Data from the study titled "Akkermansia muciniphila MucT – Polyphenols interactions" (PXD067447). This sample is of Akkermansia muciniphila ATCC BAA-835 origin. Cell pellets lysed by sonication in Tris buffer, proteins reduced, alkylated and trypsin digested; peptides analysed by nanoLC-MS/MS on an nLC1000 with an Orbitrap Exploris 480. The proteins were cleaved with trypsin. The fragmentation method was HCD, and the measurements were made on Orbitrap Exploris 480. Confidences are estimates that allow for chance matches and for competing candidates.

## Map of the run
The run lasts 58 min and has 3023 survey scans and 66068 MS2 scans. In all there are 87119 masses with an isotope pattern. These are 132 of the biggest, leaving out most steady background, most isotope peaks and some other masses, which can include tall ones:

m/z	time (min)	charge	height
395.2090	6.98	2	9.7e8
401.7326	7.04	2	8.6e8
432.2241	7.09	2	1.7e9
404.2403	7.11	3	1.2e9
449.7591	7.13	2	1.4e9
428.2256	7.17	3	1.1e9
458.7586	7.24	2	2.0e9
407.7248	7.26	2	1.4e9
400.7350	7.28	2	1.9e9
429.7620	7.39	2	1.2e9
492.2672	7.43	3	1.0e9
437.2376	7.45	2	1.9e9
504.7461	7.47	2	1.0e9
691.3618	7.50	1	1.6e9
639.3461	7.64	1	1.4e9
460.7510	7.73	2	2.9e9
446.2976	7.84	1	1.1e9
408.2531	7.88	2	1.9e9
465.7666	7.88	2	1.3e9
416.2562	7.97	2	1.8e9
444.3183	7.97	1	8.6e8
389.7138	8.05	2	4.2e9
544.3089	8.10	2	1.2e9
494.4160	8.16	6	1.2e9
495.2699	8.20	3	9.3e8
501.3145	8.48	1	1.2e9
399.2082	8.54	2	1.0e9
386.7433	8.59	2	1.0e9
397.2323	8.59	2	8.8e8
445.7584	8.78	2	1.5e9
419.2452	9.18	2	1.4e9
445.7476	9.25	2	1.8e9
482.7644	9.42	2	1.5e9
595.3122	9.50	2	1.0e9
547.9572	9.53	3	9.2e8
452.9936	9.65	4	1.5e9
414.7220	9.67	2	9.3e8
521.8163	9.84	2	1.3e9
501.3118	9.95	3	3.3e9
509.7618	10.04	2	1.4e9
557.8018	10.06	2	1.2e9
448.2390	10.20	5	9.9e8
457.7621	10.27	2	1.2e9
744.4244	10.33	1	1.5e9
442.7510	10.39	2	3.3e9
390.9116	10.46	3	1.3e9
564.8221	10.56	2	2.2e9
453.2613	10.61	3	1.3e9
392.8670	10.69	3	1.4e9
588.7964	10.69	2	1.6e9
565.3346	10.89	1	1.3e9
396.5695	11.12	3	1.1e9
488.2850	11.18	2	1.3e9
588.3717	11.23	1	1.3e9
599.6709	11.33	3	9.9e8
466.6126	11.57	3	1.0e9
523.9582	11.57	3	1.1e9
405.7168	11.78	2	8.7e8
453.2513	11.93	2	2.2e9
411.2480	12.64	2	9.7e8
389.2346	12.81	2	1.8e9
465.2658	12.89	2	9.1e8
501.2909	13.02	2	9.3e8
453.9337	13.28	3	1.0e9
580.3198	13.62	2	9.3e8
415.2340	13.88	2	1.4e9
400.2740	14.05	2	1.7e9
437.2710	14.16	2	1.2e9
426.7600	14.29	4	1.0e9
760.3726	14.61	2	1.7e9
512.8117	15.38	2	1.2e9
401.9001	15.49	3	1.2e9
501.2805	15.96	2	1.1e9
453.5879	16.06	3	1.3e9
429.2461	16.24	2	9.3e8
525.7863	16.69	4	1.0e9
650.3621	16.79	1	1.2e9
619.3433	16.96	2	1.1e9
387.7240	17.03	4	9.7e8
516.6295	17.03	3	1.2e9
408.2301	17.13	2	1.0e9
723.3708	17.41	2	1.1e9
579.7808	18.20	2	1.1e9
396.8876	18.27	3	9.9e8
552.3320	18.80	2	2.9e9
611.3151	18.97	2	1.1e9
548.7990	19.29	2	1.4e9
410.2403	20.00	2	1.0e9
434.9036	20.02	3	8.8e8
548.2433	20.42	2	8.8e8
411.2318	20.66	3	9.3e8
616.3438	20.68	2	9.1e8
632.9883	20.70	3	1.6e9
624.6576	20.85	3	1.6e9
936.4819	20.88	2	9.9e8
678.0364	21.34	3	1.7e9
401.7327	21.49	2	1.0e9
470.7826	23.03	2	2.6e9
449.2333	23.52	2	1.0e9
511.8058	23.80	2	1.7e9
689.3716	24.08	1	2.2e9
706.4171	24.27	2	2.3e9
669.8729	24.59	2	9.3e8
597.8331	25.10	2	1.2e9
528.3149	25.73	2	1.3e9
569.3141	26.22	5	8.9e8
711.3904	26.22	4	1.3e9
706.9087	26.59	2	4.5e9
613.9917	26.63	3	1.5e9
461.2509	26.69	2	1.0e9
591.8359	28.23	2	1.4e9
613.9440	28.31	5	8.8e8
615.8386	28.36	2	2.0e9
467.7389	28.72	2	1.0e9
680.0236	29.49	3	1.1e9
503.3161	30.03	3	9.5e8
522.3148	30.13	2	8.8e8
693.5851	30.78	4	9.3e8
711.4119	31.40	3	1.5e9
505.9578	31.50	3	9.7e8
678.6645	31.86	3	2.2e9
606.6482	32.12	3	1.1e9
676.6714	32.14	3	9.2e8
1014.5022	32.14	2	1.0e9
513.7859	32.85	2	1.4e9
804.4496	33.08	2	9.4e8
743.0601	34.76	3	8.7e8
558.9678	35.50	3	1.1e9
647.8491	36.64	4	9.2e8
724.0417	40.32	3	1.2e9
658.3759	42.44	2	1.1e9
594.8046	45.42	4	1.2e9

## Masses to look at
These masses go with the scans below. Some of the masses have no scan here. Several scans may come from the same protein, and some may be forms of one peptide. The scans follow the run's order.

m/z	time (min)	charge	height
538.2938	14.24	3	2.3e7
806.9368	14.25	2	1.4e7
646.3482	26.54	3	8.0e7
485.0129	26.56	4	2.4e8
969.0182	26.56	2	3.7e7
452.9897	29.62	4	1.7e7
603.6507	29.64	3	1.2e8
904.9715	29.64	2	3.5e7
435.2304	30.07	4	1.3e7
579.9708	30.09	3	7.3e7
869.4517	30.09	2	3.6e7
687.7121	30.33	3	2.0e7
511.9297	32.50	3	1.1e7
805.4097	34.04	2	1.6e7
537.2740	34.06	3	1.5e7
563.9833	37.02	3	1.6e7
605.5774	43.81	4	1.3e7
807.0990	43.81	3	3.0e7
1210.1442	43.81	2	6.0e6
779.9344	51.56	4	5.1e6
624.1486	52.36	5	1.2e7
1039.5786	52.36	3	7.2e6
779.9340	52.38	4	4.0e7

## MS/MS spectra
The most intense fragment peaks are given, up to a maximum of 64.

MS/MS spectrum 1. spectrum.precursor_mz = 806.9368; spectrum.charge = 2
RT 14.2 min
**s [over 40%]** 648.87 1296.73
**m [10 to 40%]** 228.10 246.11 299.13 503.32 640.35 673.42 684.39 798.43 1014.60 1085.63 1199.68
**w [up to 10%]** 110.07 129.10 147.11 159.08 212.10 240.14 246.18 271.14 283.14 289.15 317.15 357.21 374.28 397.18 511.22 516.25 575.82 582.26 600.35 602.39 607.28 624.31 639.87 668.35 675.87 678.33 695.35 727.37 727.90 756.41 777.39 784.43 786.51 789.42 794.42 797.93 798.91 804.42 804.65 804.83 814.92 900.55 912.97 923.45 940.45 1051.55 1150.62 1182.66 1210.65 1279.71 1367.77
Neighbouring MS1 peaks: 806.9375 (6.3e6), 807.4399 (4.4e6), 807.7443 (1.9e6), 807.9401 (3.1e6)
Matches:
#1 TGSAPNANNIAVEKVK - 99%
From: 4Fe-4S ferredoxin iron-sulfur binding domain protein (Amuc_0984, B2UQS8)
Ion assignments: 648.87 [y12(2+)] | 1296.73 [y12] | 299.13 [b4-18] | 246.11 [b3] | 228.10 [b3-18] | 684.39 [y13(2+)] | 673.42 [y6] | 1014.60 [y9] | 640.35 [y12-17(2+)] | 1085.63 [y10] | 798.43 [precursor-17(2+)] | 1199.68 [y11] | 503.32 [y4] | 129.10 [y1-18] | 212.10 [int PN] | 900.55 [y8] | 317.15 [b4] | 602.39 [y5] | 797.93 [precursor-18(2+)] | 246.18 [y2] | 159.08 [b2] | 374.28 [y3] | 1279.71 [y12-17] | 786.51 [y7] | 283.14 [int APN] | 727.90 [y14(2+)] | 624.31 [int PNANNI] | 147.11 [y1] | 289.15 [a4] | 756.41 [y15(2+)] | 600.35 [y11(2+)] | 675.87 [y13-17(2+)] | 639.87 [y12-18(2+)] | 940.45 [b10] | 397.18 [int PNAN] | 1367.77 [y13] | 357.21 [int VEK] | 1182.66 [y11-17]

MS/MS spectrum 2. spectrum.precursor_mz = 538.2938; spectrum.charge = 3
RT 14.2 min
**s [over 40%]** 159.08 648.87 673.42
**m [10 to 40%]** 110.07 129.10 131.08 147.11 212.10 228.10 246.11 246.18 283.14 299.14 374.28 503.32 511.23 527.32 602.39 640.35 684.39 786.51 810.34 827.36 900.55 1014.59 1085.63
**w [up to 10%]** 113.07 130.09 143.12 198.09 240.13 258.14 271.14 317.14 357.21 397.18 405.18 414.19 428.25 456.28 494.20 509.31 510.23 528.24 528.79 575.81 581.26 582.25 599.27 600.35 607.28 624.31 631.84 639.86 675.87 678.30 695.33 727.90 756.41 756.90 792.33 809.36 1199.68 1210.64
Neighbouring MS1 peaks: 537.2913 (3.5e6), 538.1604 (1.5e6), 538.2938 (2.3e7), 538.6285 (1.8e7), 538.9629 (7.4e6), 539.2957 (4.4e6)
The same neutral mass as scan 1, in a different charge state and at about the same time. Recurring here: that scan's y9, y10, y11, y11(2+), y12(2+), y13(2+), y14(2+) and y15(2+).
Matches:
#1 TGSAPNANNIAVEKVK - 99%
From: 4Fe-4S ferredoxin iron-sulfur binding domain protein (Amuc_0984, B2UQS8)
Ion assignments: 648.87 [y12(2+)] | 673.42 [y6] | 159.08 [b2] | 640.35 [y12-17(2+)] | 602.39 [y5] | 131.08 [a2] | 228.10 [b3-18] | 129.10 [y1-18] | 246.11 [b3] | 299.14 [b4-18] | 212.10 [int PN] | 503.32 [y4] | 511.23 [int PNANN] | 786.51 [y7] | 1085.63 [y10] | 1014.59 [y9] | 827.36 [b9] | 374.28 [y3] | 684.39 [y13(2+)] | 900.55 [y8] | 147.11 [y1] | 810.34 [b9-17] | 283.14 [int APN] | 246.18 [y2] | 240.13 [int EK-18] | 600.35 [y11(2+)] | 624.31 [int PNANNI] | 1199.68 [y11] | 809.36 [b9-18] | 397.18 [int PNAN] | 317.14 [b4] | 756.41 [y15(2+)] | 357.21 [int VEK] | 258.14 [int EK] | 727.90 [y14(2+)] | 639.86 [y12-18(2+)] | 528.24 [b6] | 675.87 [y13-17(2+)] | 428.25 [int AVEK] | 510.23 [b6-18] | 130.09 [y1-17] | 582.25 [b7-17] | 581.26 [b7-18] | 456.28 [int VEKV] | 599.27 [b7]

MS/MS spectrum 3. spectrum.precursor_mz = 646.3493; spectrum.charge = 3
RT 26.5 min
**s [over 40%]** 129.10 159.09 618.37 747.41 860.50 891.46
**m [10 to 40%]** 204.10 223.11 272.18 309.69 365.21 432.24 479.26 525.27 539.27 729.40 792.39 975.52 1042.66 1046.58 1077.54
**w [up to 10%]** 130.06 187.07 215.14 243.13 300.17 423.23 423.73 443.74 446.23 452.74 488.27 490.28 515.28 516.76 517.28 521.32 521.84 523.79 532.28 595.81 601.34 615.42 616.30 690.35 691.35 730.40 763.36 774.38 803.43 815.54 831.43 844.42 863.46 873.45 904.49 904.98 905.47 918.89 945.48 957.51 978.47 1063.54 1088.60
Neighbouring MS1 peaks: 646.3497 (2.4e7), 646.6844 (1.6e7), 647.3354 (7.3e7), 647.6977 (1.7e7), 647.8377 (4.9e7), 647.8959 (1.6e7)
Matches:
#1 KFKDGDTVWIEPFRAK - 99%
From: 4Fe-4S ferredoxin iron-sulfur binding domain protein (Amuc_0984, B2UQS8)
Ion assignments: 618.37 [y5] | 747.41 [y6] | 860.50 [y7] | 159.09 [imm(W)] | 891.46 [b8] | 129.10 [y1-18] | 1046.58 [y8] | 1077.54 [b9] | 272.18 [int WI-28] | 309.69 [y5(2+)] | 539.27 [b9(2+)] | 365.21 [y6-18(2+)] | 792.39 [b7] | 729.40 [y6-18] | 523.79 [y8(2+)] | 831.43 [y14(2+)] | 691.35 [b6] | 873.45 [b8-18] | 904.98 [y15(2+)] | 515.28 [y8-17(2+)] | 595.81 [b10(2+)] | 774.38 [b7-18] | 446.23 [b8(2+)] | 601.34 [y5-17] | 300.17 [int WI] | 215.14 [int IE-28] | 863.46 [a8] | 243.13 [int IE] | 521.32 [y4]
Probable second peptide in the scan: SYGGLTVAGVLKK [z=2] - 615.42 [y6] | 815.54 [y8] | 905.47 [b10] | 1042.66 [y11]

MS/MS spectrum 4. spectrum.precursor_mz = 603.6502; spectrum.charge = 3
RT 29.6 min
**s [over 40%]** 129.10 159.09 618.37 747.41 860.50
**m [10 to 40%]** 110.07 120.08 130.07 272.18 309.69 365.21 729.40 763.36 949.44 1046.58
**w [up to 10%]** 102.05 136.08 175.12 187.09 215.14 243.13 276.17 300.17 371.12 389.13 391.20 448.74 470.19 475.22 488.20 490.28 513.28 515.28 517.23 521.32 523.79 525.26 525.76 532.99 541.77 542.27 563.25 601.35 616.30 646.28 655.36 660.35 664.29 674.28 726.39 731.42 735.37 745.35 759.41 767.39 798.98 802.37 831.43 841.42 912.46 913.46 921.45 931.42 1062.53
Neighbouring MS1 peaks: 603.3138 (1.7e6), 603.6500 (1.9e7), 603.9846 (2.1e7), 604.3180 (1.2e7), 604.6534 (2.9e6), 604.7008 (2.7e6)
Relative to scan 3, this peptide measures about 128.10 Da lighter. Shared peaks include that scan's y4, y5, y5(2+), y6, y7, y8, y8(2+) and y14(2+). Moved by the same mass, divided by the ion's charge: that scan's b6 to 563.25 (b5 here), b7 to 664.29 (b6 here), b8 to 763.36 (b7 here), b9 to 949.44 (b8 here), b9(2+) to 475.22 (b8(2+) here).
Matches:
#1 FKDGDTVWIEPFRAK - 99%
From: 4Fe-4S ferredoxin iron-sulfur binding domain protein (Amuc_0984, B2UQS8)
Ion assignments: 618.37 [y5] | 747.41 [y6] | 159.09 [imm(W)] | 129.10 [y1-18] | 860.50 [y7] | 763.36 [b7] | 949.44 [b8] | 1046.58 [y8] | 309.69 [y5(2+)] | 120.08 [imm(F)] | 365.21 [y6-18(2+)] | 729.40 [y6-18] | 272.18 [int WI-28] | 745.35 [b7-18] | 664.29 [b6] | 389.13 [int DGDT] | 767.39 [y13(2+)] | 523.79 [y8(2+)] | 102.05 [imm(E)] | 276.17 [b2] | 563.25 [b5] | 646.28 [b6-18] | 601.35 [y5-17] | 521.32 [y4] | 215.14 [int IE-28] | 1062.53 [b9] | 475.22 [b8(2+)] | 515.28 [y8-17(2+)] | 300.17 [int WI] | 243.13 [int IE] | 391.20 [b3] | 831.43 [y14(2+)] | 735.37 [a7] | 921.45 [a8]

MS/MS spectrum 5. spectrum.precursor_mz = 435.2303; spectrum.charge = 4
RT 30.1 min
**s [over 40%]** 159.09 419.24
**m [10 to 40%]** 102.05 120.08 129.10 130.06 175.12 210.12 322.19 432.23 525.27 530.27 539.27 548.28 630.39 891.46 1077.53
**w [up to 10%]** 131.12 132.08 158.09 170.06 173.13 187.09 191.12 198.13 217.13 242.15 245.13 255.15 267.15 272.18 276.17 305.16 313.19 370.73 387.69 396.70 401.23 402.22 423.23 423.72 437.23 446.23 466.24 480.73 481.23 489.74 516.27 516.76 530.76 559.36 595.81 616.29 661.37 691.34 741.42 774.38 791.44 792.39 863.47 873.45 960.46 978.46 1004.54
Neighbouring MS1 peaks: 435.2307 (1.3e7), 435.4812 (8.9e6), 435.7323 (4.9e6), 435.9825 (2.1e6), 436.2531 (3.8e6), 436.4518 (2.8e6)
Against scan 3, this peptide measures about 199.13 Da lighter. Recurring here: that scan's b6, b7, b8, b8(2+), b9, b9(2+) and b10(2+). Shifted by that mass, divided by the ion's charge: that scan's y4 to 322.19 (y2 here), y5 to 419.24 (y3 here), y5(2+) to 210.12 (y3(2+) here), y6 to 548.28 (y4 here), y7 to 661.37 (y5 here).
Matches:
#1 KFKDGDTVWIEPFR - 99%
From: 4Fe-4S ferredoxin iron-sulfur binding domain protein (Amuc_0984, B2UQS8)
Ion assignments: 419.24 [y3] | 159.09 [imm(W)] | 102.05 [imm(E)] | 175.12 [y1] | 891.46 [b8] | 548.28 [y4] | 120.08 [imm(F)] | 530.27 [y4-18] | 210.12 [y3(2+)] | 539.27 [b9(2+)] | 322.19 [y2] | 1077.53 [b9] | 402.22 [y3-17] | 437.23 [b8-18(2+)] | 792.39 [b7] | 661.37 [y5] | 305.16 [y2-17] | 446.23 [b8(2+)] | 873.45 [b8-18] | 217.13 [int PF-28] | 530.76 [b9-17(2+)] | 595.81 [b10(2+)] | 691.34 [b6] | 774.38 [b7-18] | 401.23 [y3-18] | 387.69 [b7-18(2+)] | 245.13 [int PF] | 158.09 [y1-17] | 396.70 [b7(2+)] | 276.17 [b2] | 863.47 [a8]

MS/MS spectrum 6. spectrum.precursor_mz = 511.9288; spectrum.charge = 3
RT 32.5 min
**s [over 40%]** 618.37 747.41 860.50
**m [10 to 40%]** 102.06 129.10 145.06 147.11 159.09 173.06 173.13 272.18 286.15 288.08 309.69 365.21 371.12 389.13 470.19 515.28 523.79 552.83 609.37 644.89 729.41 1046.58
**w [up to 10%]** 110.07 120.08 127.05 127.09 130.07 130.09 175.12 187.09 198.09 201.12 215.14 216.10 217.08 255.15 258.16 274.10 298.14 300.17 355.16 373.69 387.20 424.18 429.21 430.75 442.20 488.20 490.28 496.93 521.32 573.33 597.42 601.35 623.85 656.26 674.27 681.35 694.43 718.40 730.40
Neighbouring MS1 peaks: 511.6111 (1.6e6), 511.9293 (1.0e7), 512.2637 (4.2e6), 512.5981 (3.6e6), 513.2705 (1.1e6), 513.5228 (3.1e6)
Compared with scan 4, this peptide measures about 275.16 Da lighter. Shared peaks include scan 4's y4, y5, y5(2+), y6, y7, y8 and y8(2+). Shifted by that mass: scan 4's b5 to 288.08 (b3 here), b6 to 389.13 (b4 here), b7 to 488.20 (b5 here).
Matches:
#1 DGDTVWIEPFRAK - 99%
From: 4Fe-4S ferredoxin iron-sulfur binding domain protein (Amuc_0984, B2UQS8)
Ion assignments: 618.37 [y5] | 747.41 [y6] | 860.50 [y7] | 272.18 [int WI-28] | 129.10 [y1-18] | 159.09 [imm(W)] | 523.79 [y8(2+)] | 173.06 [b2] | 1046.58 [y8] | 145.06 [a2] | 371.12 [b4-18] | 309.69 [y5(2+)] | 102.06 [imm(E)] | 147.11 [y1] | 288.08 [b3] | 515.28 [y8-17(2+)] | 365.21 [y6-18(2+)] | 470.19 [b5-18] | 286.15 [int VW] | 389.13 [b4] | 729.41 [y6-18] | 300.17 [int WI] | 130.09 [y1-17] | 430.75 [y7(2+)] | 120.08 [imm(F)] | 521.32 [y4] | 601.35 [y5-17] | 573.33 [y9(2+)] | 387.20 [int TVW] | 258.16 [int VW-28] | 429.21 [int WIE] | 274.10 [int GDT] | 488.20 [b5] | 201.12 [y2-17] | 656.26 [b6-18] | 217.08 [int DT] | 623.85 [y10(2+)]

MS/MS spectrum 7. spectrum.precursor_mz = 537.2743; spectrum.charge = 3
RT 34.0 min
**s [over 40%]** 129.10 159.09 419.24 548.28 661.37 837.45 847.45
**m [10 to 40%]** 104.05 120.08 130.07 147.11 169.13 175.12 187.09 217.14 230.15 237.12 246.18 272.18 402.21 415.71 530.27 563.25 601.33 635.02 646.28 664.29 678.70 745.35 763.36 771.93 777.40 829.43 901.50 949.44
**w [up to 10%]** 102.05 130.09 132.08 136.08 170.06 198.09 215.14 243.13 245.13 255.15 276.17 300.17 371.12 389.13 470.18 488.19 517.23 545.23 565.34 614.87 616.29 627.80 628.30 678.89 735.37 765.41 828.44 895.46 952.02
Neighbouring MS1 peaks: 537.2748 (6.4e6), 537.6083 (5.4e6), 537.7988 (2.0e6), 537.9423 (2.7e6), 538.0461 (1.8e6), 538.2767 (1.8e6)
Against scan 5, the neutral mass is about 128.09 Da lighter. The peaks in common include scan 5's y1, y3, y4 and y5. Shifted by that mass: scan 5's b6 to 563.25 (b5 here), b7 to 664.29 (b6 here), b8 to 763.36 (b7 here), b9 to 949.44 (b8 here).
Matches:
#1 FKDGDTVWIEPFR - 98%
From: 4Fe-4S ferredoxin iron-sulfur binding domain protein (Amuc_0984, B2UQS8)
Ion assignments: 159.09 [imm(W)] | 661.37 [y5] | 419.24 [y3] | 548.28 [y4] | 847.45 [y6] | 763.36 [b7] | 664.29 [b6] | 272.18 [int WI-28] | 175.12 [y1] | 120.08 [imm(F)] | 949.44 [b8] | 530.27 [y4-18] | 415.71 [y6-17(2+)] | 646.28 [b6-18] | 402.21 [y3-17] | 829.43 [y6-18] | 745.35 [b7-18] | 563.25 [b5] | 389.13 [int DGDT] | 102.05 [imm(E)] | 545.23 [b5-18] | 276.17 [b2] | 215.14 [int IE-28] | 735.37 [a7] | 243.13 [int IE] | 300.17 [int WI]

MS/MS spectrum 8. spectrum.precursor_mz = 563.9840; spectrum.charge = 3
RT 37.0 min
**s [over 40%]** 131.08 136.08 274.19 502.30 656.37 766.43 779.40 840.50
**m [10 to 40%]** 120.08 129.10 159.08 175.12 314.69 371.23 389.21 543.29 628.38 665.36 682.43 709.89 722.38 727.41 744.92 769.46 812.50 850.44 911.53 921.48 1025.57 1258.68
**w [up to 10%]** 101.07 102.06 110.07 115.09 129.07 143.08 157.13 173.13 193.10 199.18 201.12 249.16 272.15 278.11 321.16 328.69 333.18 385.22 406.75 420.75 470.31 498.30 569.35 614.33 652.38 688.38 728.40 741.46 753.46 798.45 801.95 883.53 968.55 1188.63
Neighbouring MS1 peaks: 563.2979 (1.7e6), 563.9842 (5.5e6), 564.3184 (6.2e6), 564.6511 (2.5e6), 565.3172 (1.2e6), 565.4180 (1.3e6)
Matches:
#1 SALDRIIAAGGYIDVR - 99%
From: 4Fe-4S ferredoxin iron-sulfur binding domain protein (Amuc_0984, B2UQS8)
Ion assignments: 274.19 [y2] | 779.40 [y7] | 766.43 [y14(2+)] | 656.37 [b6] | 840.50 [b8] | 136.08 [imm(Y)] | 131.08 [a2] | 502.30 [y4] | 850.44 [y8] | 921.48 [y9] | 722.38 [y6] | 389.21 [y3] | 769.46 [b7] | 159.08 [b2] | 665.36 [y5] | 543.29 [b5] | 1025.57 [b11] | 709.89 [y13(2+)] | 175.12 [y1] | 911.53 [b9] | 812.50 [a8] | 628.38 [a6] | 968.55 [b10] | 741.46 [a7] | 652.38 [y12(2+)] | 801.95 [y15(2+)] | 115.09 [int AA-28] | 883.53 [a9] | 278.11 [int GGY] | 328.69 [b6(2+)] | 143.08 [int AA] | 1188.63 [b12] | 333.18 [y5(2+)] | 420.75 [b8(2+)] | 498.30 [int LDRI] | 129.07 [int AG] | 272.15 [b5(2+)] | 101.07 [int AG-28]

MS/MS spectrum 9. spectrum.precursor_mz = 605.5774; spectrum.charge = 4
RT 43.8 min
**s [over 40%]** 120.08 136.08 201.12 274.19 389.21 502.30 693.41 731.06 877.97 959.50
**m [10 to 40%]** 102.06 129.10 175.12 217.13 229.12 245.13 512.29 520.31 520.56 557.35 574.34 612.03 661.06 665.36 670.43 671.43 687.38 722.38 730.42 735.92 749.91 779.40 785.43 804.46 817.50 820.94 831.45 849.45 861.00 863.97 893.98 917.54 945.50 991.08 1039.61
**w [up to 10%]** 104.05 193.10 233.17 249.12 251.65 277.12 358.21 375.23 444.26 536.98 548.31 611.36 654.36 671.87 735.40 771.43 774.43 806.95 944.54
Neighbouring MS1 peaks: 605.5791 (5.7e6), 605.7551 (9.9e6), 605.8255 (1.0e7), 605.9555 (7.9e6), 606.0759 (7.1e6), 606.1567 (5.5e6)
Against scan 8, this peptide measures about 729.35 Da heavier. Shared peaks include that scan's y1, y2, y3, y4, y5, y6 and y7. Shifted by that mass, divided by the ion's charge: scan 8's b8(2+) to 785.43 (b14(2+) here).
Matches:
#1 DLMVDRSALDRIIAAGGYIDVR - 99%
From: 4Fe-4S ferredoxin iron-sulfur binding domain protein (Amuc_0984, B2UQS8)
Ion assignments: 274.19 [y2] | 731.06 [y20(3+)] | 201.12 [a2] | 877.97 [b17(2+)] | 959.50 [b18(2+)] | 136.08 [imm(Y)] | 502.30 [y4] | 389.21 [y3] | 785.43 [b14(2+)] | 687.38 [y19(3+)] | 229.12 [b2] | 779.40 [y7] | 820.94 [b15(2+)] | 849.45 [b16(2+)] | 175.12 [y1] | 665.36 [y5] | 722.38 [y6] | 749.91 [b13(2+)] | 251.65 [y4(2+)] | 654.36 [y18(3+)] | 104.05 [imm(M)]
Probable second peptide in the scan: KMALILFEPFIIHRLKELGYVHTVR [z=5] - 375.23 [y3] | 444.26 [b4] | 512.29 [y4] | 557.35 [b5] | 611.36 [y5] | 670.43 [b6] | 817.50 [b7] | 831.45 [y7] | 944.54 [y8]

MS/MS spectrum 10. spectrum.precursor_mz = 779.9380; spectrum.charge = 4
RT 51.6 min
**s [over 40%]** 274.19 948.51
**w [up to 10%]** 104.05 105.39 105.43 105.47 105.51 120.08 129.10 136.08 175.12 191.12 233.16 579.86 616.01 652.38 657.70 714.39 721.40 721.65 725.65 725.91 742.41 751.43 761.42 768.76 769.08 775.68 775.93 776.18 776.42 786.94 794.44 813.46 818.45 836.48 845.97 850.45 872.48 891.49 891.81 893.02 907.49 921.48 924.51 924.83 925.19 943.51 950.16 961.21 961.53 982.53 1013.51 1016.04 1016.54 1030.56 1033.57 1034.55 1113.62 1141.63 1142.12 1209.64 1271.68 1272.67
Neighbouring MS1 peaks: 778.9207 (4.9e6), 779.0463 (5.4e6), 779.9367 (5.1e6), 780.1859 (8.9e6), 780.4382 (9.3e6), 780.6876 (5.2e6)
Compared with scan 8, the neutral mass is about 1426.79 Da heavier. Recurring here: that scan's y1, y2, y8, y9 and y12(2+).
Matches:
#1 AFPILRDLMVDRSALDRIIAAGGYIDVR - 90%
From: 4Fe-4S ferredoxin iron-sulfur binding domain protein (Amuc_0984, B2UQS8)
Ion assignments: 274.19 [y2] | 948.51 [b26(3+)] | 136.08 [imm(Y)] | 907.49 [b16(2+)] | 120.08 [imm(F)] | 175.12 [y1] | 616.01 [y17(3+)] | 768.76 [y21(3+)] | 813.46 [b7] | 652.38 [y12(2+)] | 191.12 [a2] | 775.93 [precursor-17(4+) iso1] | 776.18 [precursor-17(4+) iso2] | 1016.54 [y10-18] | 1272.67 [b11 iso1] | 1271.68 [b11] | 1033.57 [b18-17(2+)] | 1030.56 [y19(2+)] | 775.68 [precursor-17(4+)] | 104.05 [imm(M)] | 921.48 [y9] | 872.48 [b24(3+)] | 850.45 [y8] | 714.39 [b12(2+)] | 1034.55 [y10]

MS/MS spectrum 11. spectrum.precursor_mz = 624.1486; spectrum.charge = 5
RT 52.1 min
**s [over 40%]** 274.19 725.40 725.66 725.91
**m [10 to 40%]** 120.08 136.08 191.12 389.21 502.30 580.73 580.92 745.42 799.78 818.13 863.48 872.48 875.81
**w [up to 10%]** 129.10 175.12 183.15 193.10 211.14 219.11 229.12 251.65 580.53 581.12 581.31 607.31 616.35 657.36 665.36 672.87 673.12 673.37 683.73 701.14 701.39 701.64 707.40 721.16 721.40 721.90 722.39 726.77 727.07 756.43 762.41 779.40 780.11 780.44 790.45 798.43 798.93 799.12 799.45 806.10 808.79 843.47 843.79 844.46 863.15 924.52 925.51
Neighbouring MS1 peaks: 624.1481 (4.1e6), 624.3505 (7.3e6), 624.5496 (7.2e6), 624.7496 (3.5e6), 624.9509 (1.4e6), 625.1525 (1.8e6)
Same neutral mass as scan 10, in a different charge state. The peaks in common include that scan's b24(3+), y1 and y2.
Matches:
#1 AFPILRDLMVDRSALDRIIAAGGYIDVR - 90%
From: 4Fe-4S ferredoxin iron-sulfur binding domain protein (Amuc_0984, B2UQS8)
Ion assignments: 274.19 [y2] | 191.12 [a2] | 120.08 [imm(F)] | 818.13 [b23(3+)] | 389.21 [y3] | 136.08 [imm(Y)] | 502.30 [y4] | 872.48 [b24(3+)] | 219.11 [b2] | 799.45 [b22(3+) iso1] | 251.65 [y4(2+)] | 175.12 [y1] | 780.44 [b21(3+) iso1] | 799.12 [b22(3+)] | 756.43 [b20(3+)] | 722.39 [y6] | 665.36 [y5] | 779.40 [y7] | 780.11 [b21(3+)] | 657.36 [b17(3+)]

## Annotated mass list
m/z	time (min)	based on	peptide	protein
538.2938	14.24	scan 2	TGSAPNANNIAVEKVK	4Fe-4S ferredoxin iron-sulfur binding domain protein (B2UQS8)
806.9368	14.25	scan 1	TGSAPNANNIAVEKVK	4Fe-4S ferredoxin iron-sulfur binding domain protein (B2UQS8)
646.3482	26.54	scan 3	KFKDGDTVWIEPFRAK	4Fe-4S ferredoxin iron-sulfur binding domain protein (B2UQS8)
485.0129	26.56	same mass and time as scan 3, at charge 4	KFKDGDTVWIEPFRAK	4Fe-4S ferredoxin iron-sulfur binding domain protein (B2UQS8)
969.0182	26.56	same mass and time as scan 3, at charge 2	KFKDGDTVWIEPFRAK	4Fe-4S ferredoxin iron-sulfur binding domain protein (B2UQS8)
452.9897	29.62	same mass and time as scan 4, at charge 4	FKDGDTVWIEPFRAK	4Fe-4S ferredoxin iron-sulfur binding domain protein (B2UQS8)
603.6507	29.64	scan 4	FKDGDTVWIEPFRAK	4Fe-4S ferredoxin iron-sulfur binding domain protein (B2UQS8)
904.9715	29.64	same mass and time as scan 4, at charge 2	FKDGDTVWIEPFRAK	4Fe-4S ferredoxin iron-sulfur binding domain protein (B2UQS8)
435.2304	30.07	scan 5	KFKDGDTVWIEPFR	4Fe-4S ferredoxin iron-sulfur binding domain protein (B2UQS8)
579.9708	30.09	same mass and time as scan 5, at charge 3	KFKDGDTVWIEPFR	4Fe-4S ferredoxin iron-sulfur binding domain protein (B2UQS8)
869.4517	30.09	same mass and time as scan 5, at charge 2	KFKDGDTVWIEPFR	4Fe-4S ferredoxin iron-sulfur binding domain protein (B2UQS8)
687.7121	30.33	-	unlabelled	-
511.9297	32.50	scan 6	DGDTVWIEPFRAK	4Fe-4S ferredoxin iron-sulfur binding domain protein (B2UQS8)
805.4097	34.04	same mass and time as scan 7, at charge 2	FKDGDTVWIEPFR	4Fe-4S ferredoxin iron-sulfur binding domain protein (B2UQS8)
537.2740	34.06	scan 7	FKDGDTVWIEPFR	4Fe-4S ferredoxin iron-sulfur binding domain protein (B2UQS8)
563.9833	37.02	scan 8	SALDRIIAAGGYIDVR	4Fe-4S ferredoxin iron-sulfur binding domain protein (B2UQS8)
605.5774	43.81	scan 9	DLMVDRSALDRIIAAGGYIDVR	4Fe-4S ferredoxin iron-sulfur binding domain protein (B2UQS8)
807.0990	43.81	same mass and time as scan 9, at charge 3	DLMVDRSALDRIIAAGGYIDVR	4Fe-4S ferredoxin iron-sulfur binding domain protein (B2UQS8)
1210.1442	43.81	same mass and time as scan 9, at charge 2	DLMVDRSALDRIIAAGGYIDVR	4Fe-4S ferredoxin iron-sulfur binding domain protein (B2UQS8)
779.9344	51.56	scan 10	AFPILRDLMVDRSALDRIIAAGGYIDVR	4Fe-4S ferredoxin iron-sulfur binding domain protein (B2UQS8)
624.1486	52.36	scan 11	AFPILRDLMVDRSALDRIIAAGGYIDVR	4Fe-4S ferredoxin iron-sulfur binding domain protein (B2UQS8)
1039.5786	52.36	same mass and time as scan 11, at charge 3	AFPILRDLMVDRSALDRIIAAGGYIDVR	4Fe-4S ferredoxin iron-sulfur binding domain protein (B2UQS8)
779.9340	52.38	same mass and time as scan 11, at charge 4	AFPILRDLMVDRSALDRIIAAGGYIDVR	4Fe-4S ferredoxin iron-sulfur binding domain protein (B2UQS8)

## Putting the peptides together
- Scans 1, 2, 3, 4, 5, 6, 7, 8, 9, 10 and 11: 9 peptides of 4Fe-4S ferredoxin iron-sulfur binding domain protein (Amuc_0984, B2UQS8). These scans cover residues 94-153 of its 255 residues.